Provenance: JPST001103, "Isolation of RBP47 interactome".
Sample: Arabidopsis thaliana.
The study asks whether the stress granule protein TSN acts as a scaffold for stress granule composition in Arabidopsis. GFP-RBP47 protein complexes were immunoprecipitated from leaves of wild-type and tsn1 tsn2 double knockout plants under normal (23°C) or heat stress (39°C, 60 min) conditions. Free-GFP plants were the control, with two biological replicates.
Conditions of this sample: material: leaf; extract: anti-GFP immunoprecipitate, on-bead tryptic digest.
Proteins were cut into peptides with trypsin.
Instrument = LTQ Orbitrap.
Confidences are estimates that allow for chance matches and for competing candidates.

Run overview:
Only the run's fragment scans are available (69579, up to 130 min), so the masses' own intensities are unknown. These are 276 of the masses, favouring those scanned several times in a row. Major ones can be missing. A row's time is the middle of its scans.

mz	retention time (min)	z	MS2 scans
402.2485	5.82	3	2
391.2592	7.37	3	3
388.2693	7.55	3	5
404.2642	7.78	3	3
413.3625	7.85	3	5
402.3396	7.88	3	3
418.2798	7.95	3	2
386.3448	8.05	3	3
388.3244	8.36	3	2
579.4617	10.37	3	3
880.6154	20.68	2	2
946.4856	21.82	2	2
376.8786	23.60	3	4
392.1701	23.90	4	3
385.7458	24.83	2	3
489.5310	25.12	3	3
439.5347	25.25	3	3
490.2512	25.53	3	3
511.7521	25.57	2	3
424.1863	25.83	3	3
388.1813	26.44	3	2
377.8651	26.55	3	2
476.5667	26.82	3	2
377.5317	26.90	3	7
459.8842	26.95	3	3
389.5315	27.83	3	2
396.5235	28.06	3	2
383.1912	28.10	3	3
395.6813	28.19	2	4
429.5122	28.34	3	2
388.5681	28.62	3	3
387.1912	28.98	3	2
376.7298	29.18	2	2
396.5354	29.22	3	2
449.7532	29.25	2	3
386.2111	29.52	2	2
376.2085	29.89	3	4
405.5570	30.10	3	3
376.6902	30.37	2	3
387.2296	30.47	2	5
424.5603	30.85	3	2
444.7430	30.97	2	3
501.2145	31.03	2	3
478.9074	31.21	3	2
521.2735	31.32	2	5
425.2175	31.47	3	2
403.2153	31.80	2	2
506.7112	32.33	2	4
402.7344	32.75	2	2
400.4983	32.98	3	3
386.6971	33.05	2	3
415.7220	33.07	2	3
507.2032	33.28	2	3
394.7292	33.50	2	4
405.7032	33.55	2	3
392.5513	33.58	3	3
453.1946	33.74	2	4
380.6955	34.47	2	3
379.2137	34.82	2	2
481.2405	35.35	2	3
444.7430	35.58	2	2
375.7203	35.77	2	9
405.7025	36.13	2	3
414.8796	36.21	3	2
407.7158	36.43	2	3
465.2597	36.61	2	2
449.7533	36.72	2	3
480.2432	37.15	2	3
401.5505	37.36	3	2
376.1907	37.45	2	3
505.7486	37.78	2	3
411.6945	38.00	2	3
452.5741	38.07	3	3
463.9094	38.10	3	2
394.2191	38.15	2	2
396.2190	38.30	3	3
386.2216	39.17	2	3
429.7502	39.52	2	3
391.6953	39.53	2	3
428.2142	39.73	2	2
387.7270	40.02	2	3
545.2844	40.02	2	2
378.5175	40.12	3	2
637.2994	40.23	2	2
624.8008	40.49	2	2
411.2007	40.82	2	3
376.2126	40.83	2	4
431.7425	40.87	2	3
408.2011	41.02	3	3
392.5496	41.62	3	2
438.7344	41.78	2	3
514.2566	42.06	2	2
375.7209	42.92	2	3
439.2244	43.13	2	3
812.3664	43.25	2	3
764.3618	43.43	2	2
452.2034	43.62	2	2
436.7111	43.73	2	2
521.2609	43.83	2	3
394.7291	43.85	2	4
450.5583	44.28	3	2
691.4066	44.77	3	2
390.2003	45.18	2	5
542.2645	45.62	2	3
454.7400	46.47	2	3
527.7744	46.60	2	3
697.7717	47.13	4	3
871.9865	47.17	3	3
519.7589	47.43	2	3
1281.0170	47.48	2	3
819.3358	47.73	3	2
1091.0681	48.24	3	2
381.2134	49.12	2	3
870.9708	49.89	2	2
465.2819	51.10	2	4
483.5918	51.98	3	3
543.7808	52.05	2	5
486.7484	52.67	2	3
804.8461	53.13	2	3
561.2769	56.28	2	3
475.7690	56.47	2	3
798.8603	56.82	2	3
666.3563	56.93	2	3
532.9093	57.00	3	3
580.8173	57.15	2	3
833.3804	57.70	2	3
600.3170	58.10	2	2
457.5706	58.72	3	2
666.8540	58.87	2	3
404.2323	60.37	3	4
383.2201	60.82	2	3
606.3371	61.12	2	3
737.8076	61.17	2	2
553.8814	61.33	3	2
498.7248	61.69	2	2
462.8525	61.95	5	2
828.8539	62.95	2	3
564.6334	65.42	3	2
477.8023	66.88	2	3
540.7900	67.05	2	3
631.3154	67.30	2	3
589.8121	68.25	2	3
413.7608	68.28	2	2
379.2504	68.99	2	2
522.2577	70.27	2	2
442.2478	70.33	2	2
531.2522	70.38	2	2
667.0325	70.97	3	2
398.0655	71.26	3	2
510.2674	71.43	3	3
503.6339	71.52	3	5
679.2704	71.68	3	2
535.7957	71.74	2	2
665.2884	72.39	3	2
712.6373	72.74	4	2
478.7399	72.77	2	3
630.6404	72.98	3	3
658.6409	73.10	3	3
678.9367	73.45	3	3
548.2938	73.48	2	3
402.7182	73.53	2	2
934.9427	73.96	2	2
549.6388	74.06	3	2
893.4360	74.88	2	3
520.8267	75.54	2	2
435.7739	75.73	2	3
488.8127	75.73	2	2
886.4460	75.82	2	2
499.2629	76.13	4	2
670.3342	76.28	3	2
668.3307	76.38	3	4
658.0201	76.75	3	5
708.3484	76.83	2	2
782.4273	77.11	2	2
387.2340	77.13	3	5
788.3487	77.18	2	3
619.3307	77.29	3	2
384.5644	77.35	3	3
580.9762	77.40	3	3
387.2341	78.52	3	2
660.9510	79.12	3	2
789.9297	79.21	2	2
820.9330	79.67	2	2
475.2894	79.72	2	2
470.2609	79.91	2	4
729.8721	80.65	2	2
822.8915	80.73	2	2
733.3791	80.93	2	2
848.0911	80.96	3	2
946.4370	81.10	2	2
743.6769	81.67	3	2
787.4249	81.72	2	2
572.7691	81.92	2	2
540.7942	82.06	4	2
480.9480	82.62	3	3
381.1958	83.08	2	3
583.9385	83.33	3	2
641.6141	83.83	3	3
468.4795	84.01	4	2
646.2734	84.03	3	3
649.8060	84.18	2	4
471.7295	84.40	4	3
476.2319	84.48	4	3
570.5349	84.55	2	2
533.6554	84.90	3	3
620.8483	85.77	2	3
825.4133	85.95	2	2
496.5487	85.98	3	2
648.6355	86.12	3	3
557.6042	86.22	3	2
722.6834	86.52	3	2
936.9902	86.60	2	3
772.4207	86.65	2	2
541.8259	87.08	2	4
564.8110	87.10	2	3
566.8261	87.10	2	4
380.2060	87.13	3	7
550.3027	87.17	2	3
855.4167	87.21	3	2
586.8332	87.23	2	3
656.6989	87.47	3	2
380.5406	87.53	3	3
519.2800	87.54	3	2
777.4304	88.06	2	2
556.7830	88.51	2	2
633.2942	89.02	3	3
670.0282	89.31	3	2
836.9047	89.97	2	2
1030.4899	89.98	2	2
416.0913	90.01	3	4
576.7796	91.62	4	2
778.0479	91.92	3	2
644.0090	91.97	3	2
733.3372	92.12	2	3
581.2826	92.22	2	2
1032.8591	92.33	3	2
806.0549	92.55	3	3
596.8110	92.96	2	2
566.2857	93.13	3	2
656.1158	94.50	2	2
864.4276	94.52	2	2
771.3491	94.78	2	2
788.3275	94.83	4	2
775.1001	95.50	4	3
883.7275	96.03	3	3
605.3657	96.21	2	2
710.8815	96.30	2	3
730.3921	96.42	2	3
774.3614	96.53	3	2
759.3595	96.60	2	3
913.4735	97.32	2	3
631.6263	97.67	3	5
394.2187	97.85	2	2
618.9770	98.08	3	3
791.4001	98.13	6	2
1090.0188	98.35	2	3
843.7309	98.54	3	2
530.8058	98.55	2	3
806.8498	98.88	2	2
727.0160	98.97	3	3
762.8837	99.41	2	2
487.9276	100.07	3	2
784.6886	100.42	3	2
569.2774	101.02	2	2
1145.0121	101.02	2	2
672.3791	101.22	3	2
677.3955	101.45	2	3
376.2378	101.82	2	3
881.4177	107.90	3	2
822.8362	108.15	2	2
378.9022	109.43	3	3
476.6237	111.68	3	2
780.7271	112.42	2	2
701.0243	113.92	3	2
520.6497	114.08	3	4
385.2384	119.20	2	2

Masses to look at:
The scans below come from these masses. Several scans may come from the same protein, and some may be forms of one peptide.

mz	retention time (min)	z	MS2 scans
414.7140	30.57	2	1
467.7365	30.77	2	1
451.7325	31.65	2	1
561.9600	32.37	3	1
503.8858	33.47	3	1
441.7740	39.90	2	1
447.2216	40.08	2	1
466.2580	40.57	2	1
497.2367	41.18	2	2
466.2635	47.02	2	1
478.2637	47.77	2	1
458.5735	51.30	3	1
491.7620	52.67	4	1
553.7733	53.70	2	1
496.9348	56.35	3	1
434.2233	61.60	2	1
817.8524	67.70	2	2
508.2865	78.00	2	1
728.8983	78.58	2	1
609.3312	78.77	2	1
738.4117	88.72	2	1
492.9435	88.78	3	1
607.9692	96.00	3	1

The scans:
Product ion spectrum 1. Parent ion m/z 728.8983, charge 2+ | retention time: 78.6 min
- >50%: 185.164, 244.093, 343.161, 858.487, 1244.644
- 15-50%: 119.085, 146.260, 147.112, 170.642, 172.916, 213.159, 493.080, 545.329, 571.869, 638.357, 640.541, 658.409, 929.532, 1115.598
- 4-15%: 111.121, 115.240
Peptide: IVEDAAAELPTSLK
Confidence: very high
Source protein: Uncharacterized protein F13M14.19 (F13M14.19, Q9CAF0)
Interpreted peaks: y1 (147.112) | y5 (545.329) | y6 (658.409) | y8 (858.487) | y9 (929.532) | y11 (1115.598) | y12 (1244.644) | b2 (213.159) | a2 (185.164) | int(AAAE) (343.161)

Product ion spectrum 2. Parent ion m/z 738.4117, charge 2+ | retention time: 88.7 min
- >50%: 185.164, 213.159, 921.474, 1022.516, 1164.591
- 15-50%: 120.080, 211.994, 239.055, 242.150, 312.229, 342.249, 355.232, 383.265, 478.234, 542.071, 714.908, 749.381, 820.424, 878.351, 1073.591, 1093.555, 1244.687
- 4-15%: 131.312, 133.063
Peptide: LVVAATTASALMEAK
Confidence: very high
Source protein: Expressed protein (At2g15270, Q9SHU9)
Interpreted peaks: y4 (478.234) | y7 (749.381) | y8 (820.424) | y9 (921.474) | y10 (1022.516) | y11 (1093.555) | y12 (1164.591) | b2 (213.159) | b3 (312.229) | b4 (383.265) | a2 (185.164) | int(VAA) (242.150)

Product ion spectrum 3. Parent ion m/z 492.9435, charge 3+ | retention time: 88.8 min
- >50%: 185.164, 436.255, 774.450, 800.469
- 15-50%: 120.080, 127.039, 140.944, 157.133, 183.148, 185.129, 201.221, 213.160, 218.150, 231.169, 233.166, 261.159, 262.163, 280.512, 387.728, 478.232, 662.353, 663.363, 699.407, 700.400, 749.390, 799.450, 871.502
Peptide: LVVAATTASALMEAK as its M+1 isotope
Confidence: high
Source protein: Expressed protein (At2g15270, Q9SHU9)
Interpreted peaks: y2 (218.150) | y4 (478.232) | y6 (662.353) | y7 (749.390) | b2 (213.160) | a2 (185.164)

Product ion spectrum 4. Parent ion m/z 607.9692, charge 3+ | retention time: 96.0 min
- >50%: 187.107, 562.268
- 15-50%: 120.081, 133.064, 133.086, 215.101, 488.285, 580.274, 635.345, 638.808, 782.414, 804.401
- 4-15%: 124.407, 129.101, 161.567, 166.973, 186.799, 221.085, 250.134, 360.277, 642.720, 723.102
Peptide: DVAFLHNDQFFAAAQK
Confidence: high
Source protein: Uncharacterized protein F13M14.19 (F13M14.19, Q9CAF0)
Interpreted peaks: y5 (488.285) | y6 (635.345) | y7 (782.414) | y11^2 (638.808) | y14^2 (804.401) | b2 (215.101) | y1-H2O (129.101) | a2 (187.107) | F immonium (120.081)

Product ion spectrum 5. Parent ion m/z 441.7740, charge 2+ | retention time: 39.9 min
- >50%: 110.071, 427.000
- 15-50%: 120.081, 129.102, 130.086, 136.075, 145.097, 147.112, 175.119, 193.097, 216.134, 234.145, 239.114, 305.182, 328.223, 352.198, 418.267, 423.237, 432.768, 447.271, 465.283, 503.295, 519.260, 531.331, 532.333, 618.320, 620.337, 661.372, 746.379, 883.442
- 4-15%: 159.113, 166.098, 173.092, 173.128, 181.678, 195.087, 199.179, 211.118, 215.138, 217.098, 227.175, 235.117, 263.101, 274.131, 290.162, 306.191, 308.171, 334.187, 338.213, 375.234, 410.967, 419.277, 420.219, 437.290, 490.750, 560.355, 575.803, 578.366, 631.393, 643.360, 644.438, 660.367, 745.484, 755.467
Peptide: HTIIIASK
Confidence: very high
Source protein: Coatomer subunit alpha-2 (At2g21390, Q9SJT9) (or a close relative)
Interpreted peaks: y1 (147.112) | y2 (234.145) | y3 (305.182) | y4 (418.267) | y6 (644.438) | y7 (745.484) | b2 (239.114) | b3 (352.198) | b4 (465.283) | b5 (578.366) | y1-H2O (129.102) | y1-NH3 (130.086) | y2-H2O (216.134) | b3-H2O (334.187) | b4-H2O (447.271) | b5-H2O (560.355) | b6-H2O (631.393) | a2 (211.118) | a4 (437.290) | p-H2O^2 (432.768) | int(TII) (328.223) | H immonium (110.071)

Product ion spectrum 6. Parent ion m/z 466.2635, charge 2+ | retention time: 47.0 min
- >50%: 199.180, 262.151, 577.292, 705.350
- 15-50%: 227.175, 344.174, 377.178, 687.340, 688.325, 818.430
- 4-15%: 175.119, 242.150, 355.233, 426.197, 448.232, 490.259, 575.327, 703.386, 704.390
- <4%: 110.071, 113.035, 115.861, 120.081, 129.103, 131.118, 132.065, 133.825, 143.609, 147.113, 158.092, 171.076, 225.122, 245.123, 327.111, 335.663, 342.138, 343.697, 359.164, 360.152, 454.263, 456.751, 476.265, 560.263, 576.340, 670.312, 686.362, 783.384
Peptide: ILQSLDSR
Confidence: very high
Source protein: Proton pump-interactor 1 (PPI1, O23144)
Interpreted peaks: y1 (175.119) | y2 (262.151) | y3 (377.178) | y4 (490.259) | y5 (577.292) | y6 (705.350) | y7 (818.430) | b2 (227.175) | b3 (355.233) | y1-NH3 (158.092) | y2-NH3 (245.123) | y3-H2O (359.164) | y3-NH3 (360.152) | y5-NH3 (560.263) | y6-H2O (687.340) | y6-NH3 (688.325) | y6-H2O^2 (344.174) | a2 (199.180) | int(LQ) (242.150)

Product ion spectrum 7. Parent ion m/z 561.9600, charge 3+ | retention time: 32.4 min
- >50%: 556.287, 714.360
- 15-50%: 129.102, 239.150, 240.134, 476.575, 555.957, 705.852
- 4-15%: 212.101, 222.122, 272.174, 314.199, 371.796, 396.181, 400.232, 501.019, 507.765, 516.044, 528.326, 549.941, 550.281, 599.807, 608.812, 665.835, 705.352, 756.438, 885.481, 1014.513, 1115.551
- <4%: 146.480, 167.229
Peptide: QKPNTTEEEVKQPR
Confidence: very high
Source protein: Expressed protein (At2g15270, Q9SHU9)
Interpreted peaks: y2 (272.174) | y3 (400.232) | y4 (528.326) | y5^2 (314.199) | y6 (756.438) | y7 (885.481) | y8 (1014.513) | y8^2 (507.765) | y10^2 (608.812) | y11^2 (665.835) | y12^2 (714.360) | y12^3 (476.575) | y10-H2O^2 (599.807) | y12-H2O^2 (705.352) | y12-NH3^2 (705.852) | b2-H2O (239.150) | b2-NH3 (240.134) | p-H2O^3 (555.957) | p-NH3^3 (556.287) | int(PN) (212.101)

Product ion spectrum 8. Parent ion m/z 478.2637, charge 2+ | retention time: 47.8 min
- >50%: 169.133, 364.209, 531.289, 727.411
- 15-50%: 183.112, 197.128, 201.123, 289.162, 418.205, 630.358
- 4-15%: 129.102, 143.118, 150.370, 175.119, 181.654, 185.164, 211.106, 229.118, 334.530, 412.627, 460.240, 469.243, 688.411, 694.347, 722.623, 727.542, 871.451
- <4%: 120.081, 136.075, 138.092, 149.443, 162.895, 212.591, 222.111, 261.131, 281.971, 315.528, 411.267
Peptide: EVPVIENR
Confidence: very high
Source protein: Clathrin light chain 3 (At3g51890, F4J5M9)
Interpreted peaks: y1 (175.119) | y2 (289.162) | y3 (418.205) | y4 (531.289) | y5 (630.358) | y6 (727.411) | y6^2 (364.209) | b2 (229.118) | b2-H2O (211.106) | a2 (201.123) | int(VP-CO) (169.133) | int(VP) (197.128)

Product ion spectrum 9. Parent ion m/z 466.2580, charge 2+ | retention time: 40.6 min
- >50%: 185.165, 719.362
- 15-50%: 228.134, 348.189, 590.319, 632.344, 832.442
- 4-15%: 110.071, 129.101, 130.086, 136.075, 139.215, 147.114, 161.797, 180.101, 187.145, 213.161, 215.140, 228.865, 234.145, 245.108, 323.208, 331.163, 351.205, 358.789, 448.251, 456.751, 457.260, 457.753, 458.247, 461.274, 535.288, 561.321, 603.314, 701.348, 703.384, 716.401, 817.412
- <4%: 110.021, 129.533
Peptide: VIEELNSK
Confidence: very high
Source protein: Arginine--tRNA ligase, chloroplastic/mitochondrial (EMB1027, O23247)
Interpreted peaks: y1 (147.114) | y2 (234.145) | y3 (348.189) | y4 (461.274) | y5 (590.319) | y6 (719.362) | y7 (832.442) | b2 (213.161) | y1-H2O (129.101) | y1-NH3 (130.086) | y3-NH3 (331.163) | y6-H2O (701.348) | a2 (185.165) | p-H2O^2 (457.260) | p-NH3^2 (457.753) | int(LN) (228.134)

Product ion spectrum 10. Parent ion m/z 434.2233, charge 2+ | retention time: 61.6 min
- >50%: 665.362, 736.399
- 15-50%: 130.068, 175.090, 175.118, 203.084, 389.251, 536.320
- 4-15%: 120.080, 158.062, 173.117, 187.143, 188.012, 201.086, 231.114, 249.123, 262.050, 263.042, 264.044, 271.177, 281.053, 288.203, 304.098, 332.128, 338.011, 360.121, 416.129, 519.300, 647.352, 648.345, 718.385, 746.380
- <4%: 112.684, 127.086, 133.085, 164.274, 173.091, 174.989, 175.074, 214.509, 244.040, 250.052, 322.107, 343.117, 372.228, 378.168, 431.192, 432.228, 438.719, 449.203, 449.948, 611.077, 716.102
Peptide: MAEFTIR
Confidence: very high
Source protein: Expressed protein (At2g15270, Q9SHU9)
Interpreted peaks: y1 (175.118) | y2 (288.203) | y3 (389.251) | y4 (536.320) | y5 (665.362) | y6 (736.399) | b2 (203.084) | b3 (332.128) | y2-NH3 (271.177) | y3-NH3 (372.228) | y5-H2O (647.352) | y6-H2O (718.385) | a2 (175.090) | int(AE-CO) (173.091) | int(AE) (201.086) | int(FT-H2O) (231.114) | int(FT) (249.123) | int(EFT) (378.168) | int(AEFT) (449.203) | F immonium (120.080)

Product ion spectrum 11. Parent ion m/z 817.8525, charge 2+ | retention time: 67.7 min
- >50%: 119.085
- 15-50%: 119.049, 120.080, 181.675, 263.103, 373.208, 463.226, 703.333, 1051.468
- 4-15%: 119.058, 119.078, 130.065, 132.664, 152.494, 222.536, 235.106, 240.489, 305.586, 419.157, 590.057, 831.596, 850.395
Peptide: FDSSFSNFDSQPEK
Confidence: high
Source protein: Clathrin light chain 3 (At3g51890, F4J5M9)
Interpreted peaks: y3 (373.208) | y6 (703.333) | y7 (850.395) | y9 (1051.468) | b2 (263.103) | b4-H2O (419.157) | a2 (235.106) | F immonium (120.080)

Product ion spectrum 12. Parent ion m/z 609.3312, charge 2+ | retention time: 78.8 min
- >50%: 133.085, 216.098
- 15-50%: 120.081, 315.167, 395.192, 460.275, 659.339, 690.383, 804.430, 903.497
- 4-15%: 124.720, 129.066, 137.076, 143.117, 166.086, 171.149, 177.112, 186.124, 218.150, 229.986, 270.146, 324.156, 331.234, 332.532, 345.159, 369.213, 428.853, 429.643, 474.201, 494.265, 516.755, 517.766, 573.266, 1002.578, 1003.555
Peptide: TNVVNMVEIAK
Confidence: very high
Source protein: Probable eukaryotic translation initiation factor 5-1 (At1g36730, Q9C8F1)
Interpreted peaks: y2 (218.150) | y3 (331.234) | y4 (460.275) | y6 (690.383) | y7 (804.430) | y8 (903.497) | b2 (216.098) | b3 (315.167) | int(VNM) (345.159) | int(NMVE) (474.201)

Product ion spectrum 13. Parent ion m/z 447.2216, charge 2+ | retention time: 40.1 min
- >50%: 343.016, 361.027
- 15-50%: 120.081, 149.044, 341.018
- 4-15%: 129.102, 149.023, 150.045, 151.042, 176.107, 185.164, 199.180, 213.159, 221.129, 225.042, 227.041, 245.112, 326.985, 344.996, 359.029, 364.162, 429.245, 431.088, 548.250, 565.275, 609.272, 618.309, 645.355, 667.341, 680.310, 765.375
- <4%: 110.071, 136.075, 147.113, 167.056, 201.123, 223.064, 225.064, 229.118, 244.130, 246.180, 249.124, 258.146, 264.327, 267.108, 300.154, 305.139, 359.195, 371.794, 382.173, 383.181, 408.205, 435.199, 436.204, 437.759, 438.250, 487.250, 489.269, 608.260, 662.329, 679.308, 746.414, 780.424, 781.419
Peptide: GAFEDQVK
Confidence: high
Source protein: Uncharacterized protein (Q8LCM7)
Interpreted peaks: y1 (147.113) | y2 (246.180) | y4 (489.269) | y5 (618.309) | y6 (765.375) | y1-H2O (129.102) | F immonium (120.081)

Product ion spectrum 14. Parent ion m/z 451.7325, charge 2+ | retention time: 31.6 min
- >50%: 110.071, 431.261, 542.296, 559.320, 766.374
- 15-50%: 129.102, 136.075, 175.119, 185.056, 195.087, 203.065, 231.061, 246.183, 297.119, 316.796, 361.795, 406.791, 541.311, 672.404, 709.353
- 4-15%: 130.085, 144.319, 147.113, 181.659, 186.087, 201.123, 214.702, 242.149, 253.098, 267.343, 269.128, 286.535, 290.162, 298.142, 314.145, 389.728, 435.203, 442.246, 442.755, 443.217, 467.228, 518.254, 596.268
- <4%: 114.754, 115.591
Peptide: DDIQGQVK
Confidence: very high
Source protein: Proton pump-interactor 1 (PPI1, O23144)
Interpreted peaks: y1 (147.113) | y2 (246.183) | y4 (431.261) | y5 (559.320) | y6 (672.404) | b2 (231.061) | y1-H2O (129.102) | y1-NH3 (130.085) | y5-NH3 (542.296) | a2 (203.065) | p-NH3^2 (443.217) | int(QGQ) (314.145)
Likely interfering peptide: HGIEYER, 2+, precursor 452.22. Ions: y1 (175.119) | b2 (195.087) | y3 (467.228) | y4 (596.268) | y5 (709.353) | y6 (766.374)

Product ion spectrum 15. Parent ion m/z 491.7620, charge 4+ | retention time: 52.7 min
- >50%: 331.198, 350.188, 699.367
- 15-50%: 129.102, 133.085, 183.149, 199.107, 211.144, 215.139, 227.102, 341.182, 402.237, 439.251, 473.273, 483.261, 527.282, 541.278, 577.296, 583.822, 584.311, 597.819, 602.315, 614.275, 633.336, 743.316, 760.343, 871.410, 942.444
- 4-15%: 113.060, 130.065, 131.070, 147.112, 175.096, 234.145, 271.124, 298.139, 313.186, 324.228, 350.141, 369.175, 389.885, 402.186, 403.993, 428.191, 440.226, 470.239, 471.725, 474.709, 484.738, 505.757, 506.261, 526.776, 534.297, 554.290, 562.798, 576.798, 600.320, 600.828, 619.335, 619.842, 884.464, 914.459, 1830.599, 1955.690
Peptide: MRNPDEKPLIAPEAAPSK
Confidence: very high
Source protein: Proton pump-interactor 1 (PPI1, O23144)
Interpreted peaks: y1 (147.112) | y2 (234.145) | y3 (331.198) | y4 (402.237) | y5 (473.273) | y6 (602.315) | y7 (699.367) | y7^2 (350.188) | b5 (614.275) | b6 (743.316) | b7 (871.410) | b8^2 (484.738) | b9^2 (541.278) | b10^2 (597.819) | b11^2 (633.336) | y1-H2O (129.102) | y3-H2O (313.186) | y6-H2O (584.311) | y7-H2O^2 (341.182) | b2-NH3 (271.124) | int(PL-CO) (183.149) | int(PE-CO) (199.107) | int(PL) (211.144) | int(PE) (227.102) | int(APE) (298.139) | int(PLI) (324.228) | int(APEA) (369.175)

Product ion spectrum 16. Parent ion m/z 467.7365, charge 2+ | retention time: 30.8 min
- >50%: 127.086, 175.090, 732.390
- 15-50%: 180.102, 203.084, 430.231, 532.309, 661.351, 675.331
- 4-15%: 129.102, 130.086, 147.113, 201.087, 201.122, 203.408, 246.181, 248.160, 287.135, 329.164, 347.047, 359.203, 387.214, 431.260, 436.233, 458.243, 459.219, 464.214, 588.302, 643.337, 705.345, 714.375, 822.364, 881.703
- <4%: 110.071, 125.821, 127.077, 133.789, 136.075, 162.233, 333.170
Peptide: AMAETGQVK
Confidence: very high
Source protein: Protein PLASTID TRANSCRIPTIONALLY ACTIVE 12, chloroplastic (PTAC12, F4IHY7)
Interpreted peaks: y1 (147.113) | y2 (246.181) | y4 (431.260) | y5 (532.309) | y6 (661.351) | y7 (732.390) | b2 (203.084) | y1-H2O (129.102) | y1-NH3 (130.086) | y6-H2O (643.337) | y7-H2O (714.375) | a2 (175.090) | p-NH3^2 (459.219) | int(AE) (201.087) | int(TGQ) (287.135)

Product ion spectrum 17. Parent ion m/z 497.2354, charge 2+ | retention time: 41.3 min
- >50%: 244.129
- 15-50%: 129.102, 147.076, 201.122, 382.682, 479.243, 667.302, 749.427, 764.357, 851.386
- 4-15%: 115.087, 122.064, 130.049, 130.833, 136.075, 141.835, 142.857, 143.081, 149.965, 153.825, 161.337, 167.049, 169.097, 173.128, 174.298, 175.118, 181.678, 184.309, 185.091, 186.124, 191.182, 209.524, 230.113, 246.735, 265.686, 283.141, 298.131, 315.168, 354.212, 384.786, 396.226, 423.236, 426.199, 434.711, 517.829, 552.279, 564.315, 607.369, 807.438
Peptide: AASPDEFTR
Confidence: very high
Source protein: Protein VAC14 homolog (VAC14, Q9ZU97)
Interpreted peaks: y1 (175.118) | y3 (423.236) | y4 (552.279) | y5 (667.302) | y6 (764.357) | y6^2 (382.682) | y7 (851.386) | y7^2 (426.199) | b2 (143.081) | b3 (230.113) | a2 (115.087)

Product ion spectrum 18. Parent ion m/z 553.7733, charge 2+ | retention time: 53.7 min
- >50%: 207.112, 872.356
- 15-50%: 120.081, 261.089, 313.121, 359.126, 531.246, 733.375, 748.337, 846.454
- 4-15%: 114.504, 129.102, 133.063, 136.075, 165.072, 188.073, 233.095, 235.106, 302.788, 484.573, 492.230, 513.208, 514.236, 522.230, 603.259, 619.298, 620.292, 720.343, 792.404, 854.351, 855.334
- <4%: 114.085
Peptide: MELLQSEEK
Confidence: very high
Source protein: Nucleolar complex-associated protein 3 (NOC3, F4IDJ0)
Interpreted peaks: y4 (492.230) | y5 (620.292) | y6 (733.375) | y7 (846.454) | b2 (261.089) | y1-H2O (129.102) | y5-NH3 (603.259) | a2 (233.095)

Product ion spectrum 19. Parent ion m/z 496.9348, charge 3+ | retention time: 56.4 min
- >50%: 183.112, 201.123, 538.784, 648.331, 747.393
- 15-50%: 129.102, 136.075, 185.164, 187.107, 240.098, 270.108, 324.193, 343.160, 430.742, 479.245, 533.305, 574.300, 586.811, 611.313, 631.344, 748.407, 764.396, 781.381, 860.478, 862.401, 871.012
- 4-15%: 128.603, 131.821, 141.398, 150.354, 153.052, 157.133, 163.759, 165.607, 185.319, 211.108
Peptide: EVIASEIVDGGGSKK
Confidence: high
Source protein: Protein PHOX4 (PHOX4, F4JTI1)
Interpreted peaks: y6 (533.305) | y7 (648.331) | y8 (747.393) | y9 (860.478) | y9^2 (430.742) | y11^2 (538.784) | y12^2 (574.300) | y1-H2O (129.102) | b2-H2O (211.108) | b3-H2O (324.193) | b6-H2O (611.313) | a2 (201.123)

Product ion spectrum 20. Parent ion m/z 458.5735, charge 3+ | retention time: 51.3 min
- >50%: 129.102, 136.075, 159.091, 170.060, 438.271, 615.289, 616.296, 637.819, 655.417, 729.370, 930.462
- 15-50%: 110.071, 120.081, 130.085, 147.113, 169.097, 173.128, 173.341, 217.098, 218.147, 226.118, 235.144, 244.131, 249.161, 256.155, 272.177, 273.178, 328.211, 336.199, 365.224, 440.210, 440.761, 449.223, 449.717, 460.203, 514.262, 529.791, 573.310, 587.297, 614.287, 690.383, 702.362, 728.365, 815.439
Peptide: VTDKDLEAHFAK
Confidence: very high
Source protein: hypothetical protein (AT9943_LOCUS17619, A0A7G2F675)
Interpreted peaks: y1 (147.113) | y2 (218.147) | y3 (365.224) | y5 (573.310) | y6 (702.362) | y7 (815.439) | y8 (930.462) | y9^2 (529.791) | y10^2 (587.297) | y11^2 (637.819) | y1-H2O (129.102) | y1-NH3 (130.085) | a2 (173.128) | int(TDKD) (460.203) | H immonium (110.071) | F immonium (120.081)

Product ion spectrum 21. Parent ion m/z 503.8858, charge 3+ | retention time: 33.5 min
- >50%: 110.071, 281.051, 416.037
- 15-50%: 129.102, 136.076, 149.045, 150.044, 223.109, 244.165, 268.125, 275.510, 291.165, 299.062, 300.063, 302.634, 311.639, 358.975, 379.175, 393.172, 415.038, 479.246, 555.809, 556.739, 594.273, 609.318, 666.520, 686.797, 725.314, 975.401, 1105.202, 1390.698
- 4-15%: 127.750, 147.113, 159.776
Peptide: HPYHSYMDSTSGK
Confidence: very high
Source protein: Protein PLASTID TRANSCRIPTIONALLY ACTIVE 12, chloroplastic (PTAC12, F4IHY7)
Interpreted peaks: y1 (147.113) | y3 (291.165) | y5 (479.246) | y6 (594.273) | y7 (725.314) | y9 (975.401) | y10^2 (556.739) | y12^2 (686.797) | b4^2 (268.125) | b5^2 (311.639) | b6^2 (393.172) | y1-H2O (129.102) | b5-H2O^2 (302.634) | H immonium (110.071) | Y immonium (136.076)

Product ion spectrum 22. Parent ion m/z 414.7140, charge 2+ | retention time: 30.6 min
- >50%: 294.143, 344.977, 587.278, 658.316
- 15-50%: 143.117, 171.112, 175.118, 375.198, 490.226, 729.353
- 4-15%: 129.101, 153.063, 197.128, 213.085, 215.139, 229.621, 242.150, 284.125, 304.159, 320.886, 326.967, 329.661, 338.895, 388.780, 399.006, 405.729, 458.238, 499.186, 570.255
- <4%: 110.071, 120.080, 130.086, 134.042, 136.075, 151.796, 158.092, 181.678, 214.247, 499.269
Peptide: LGAEPEGR
Confidence: high
Source protein: Uncharacterized protein T26N6.16 (T26N6.16, Q9XED1)
Interpreted peaks: y1 (175.118) | y4 (458.238) | y4^2 (229.621) | y5 (587.278) | y5^2 (294.143) | y6 (658.316) | y6^2 (329.661) | b2 (171.112) | b3 (242.150) | y1-NH3 (158.092) | y5-NH3 (570.255) | a2 (143.117) | int(PEG) (284.125)

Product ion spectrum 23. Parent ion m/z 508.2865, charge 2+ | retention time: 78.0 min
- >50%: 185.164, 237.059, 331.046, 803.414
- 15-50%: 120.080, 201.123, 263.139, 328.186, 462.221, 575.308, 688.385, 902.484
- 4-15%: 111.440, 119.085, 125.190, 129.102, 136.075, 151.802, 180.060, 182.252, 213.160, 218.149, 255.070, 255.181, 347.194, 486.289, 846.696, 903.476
Peptide: LVDLLDEAK
Confidence: very high
Source protein: Arginine--tRNA ligase, chloroplastic/mitochondrial (EMB1027, O23247)
Interpreted peaks: y2 (218.149) | y3 (347.194) | y4 (462.221) | y5 (575.308) | y6 (688.385) | y7 (803.414) | y8 (902.484) | b2 (213.160) | b3 (328.186) | y1-H2O (129.102) | y2-NH3 (201.123) | a2 (185.164)

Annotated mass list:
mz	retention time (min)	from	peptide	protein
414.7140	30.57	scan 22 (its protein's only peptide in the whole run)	LGAEPEGR	T26N6.16 (rests on one peptide)
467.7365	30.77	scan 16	AMAETGQVK	PTAC12
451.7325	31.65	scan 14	DDIQGQVK	PPI1
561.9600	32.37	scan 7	QKPNTTEEEVKQPR	Expressed protein (Q9SHU9)
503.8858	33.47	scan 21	HPYHSYMDSTSGK	PTAC12
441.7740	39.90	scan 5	HTIIIASK	At2g21390 (or a close relative)
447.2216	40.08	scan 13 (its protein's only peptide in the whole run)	GAFEDQVK	Uncharacterized protein (Q8LCM7) (rests on one peptide)
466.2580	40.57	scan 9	VIEELNSK	EMB1027
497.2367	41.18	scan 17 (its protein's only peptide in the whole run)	AASPDEFTR	VAC14 (rests on one peptide)
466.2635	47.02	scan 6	ILQSLDSR	PPI1
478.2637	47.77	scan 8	EVPVIENR	At3g51890
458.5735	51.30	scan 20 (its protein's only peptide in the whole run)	VTDKDLEAHFAK	hypothetical protein (A0A7G2F675) (rests on one peptide)
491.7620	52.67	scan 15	MRNPDEKPLIAPEAAPSK	PPI1
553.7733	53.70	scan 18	MELLQSEEK	NOC3
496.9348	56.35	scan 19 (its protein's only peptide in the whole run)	EVIASEIVDGGGSKK	PHOX4 (rests on one peptide)
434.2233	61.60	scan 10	MAEFTIR	Expressed protein (Q9SHU9)
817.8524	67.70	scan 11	FDSSFSNFDSQPEK	At3g51890
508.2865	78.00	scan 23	LVDLLDEAK	EMB1027
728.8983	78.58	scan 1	IVEDAAAELPTSLK	F13M14.19
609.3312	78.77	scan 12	TNVVNMVEIAK	At1g36730
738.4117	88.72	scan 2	LVVAATTASALMEAK	Expressed protein (Q9SHU9)
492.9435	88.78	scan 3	LVVAATTASALMEAK as its M+1 isotope	Expressed protein (Q9SHU9)
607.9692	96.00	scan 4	DVAFLHNDQFFAAAQK	F13M14.19

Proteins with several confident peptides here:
- Scans 1 and 4: 2 peptides of Uncharacterized protein F13M14.19 (F13M14.19, Q9CAF0). These scans cover residues 175-190 and 529-542 of its 548 residues.
- Scans 2, 3, 7 and 10: 3 peptides of Expressed protein (At2g15270, Q9SHU9). These scans cover residues 13-27, 109-115 and 146-159 of its 194 residues.
- Scans 6, 14 and 15: 3 peptides of Proton pump-interactor 1 (PPI1, O23144). These scans cover residues 238-245, 365-372 and 380-397 of its 612 residues.
- Scans 8 and 11: 2 peptides of Clathrin light chain 3 (At3g51890, F4J5M9). These scans cover residues 41-54 and 184-191 of its 258 residues.
- Scans 9 and 23: 2 peptides of Arginine--tRNA ligase, chloroplastic/mitochondrial (EMB1027, O23247). These scans cover residues 335-342 and 455-463 of its 642 residues.
- Scans 16 and 21: 2 peptides of Protein PLASTID TRANSCRIPTIONALLY ACTIVE 12, chloroplastic (PTAC12, F4IHY7). These scans cover residues 85-97 and 260-268 of its 527 residues.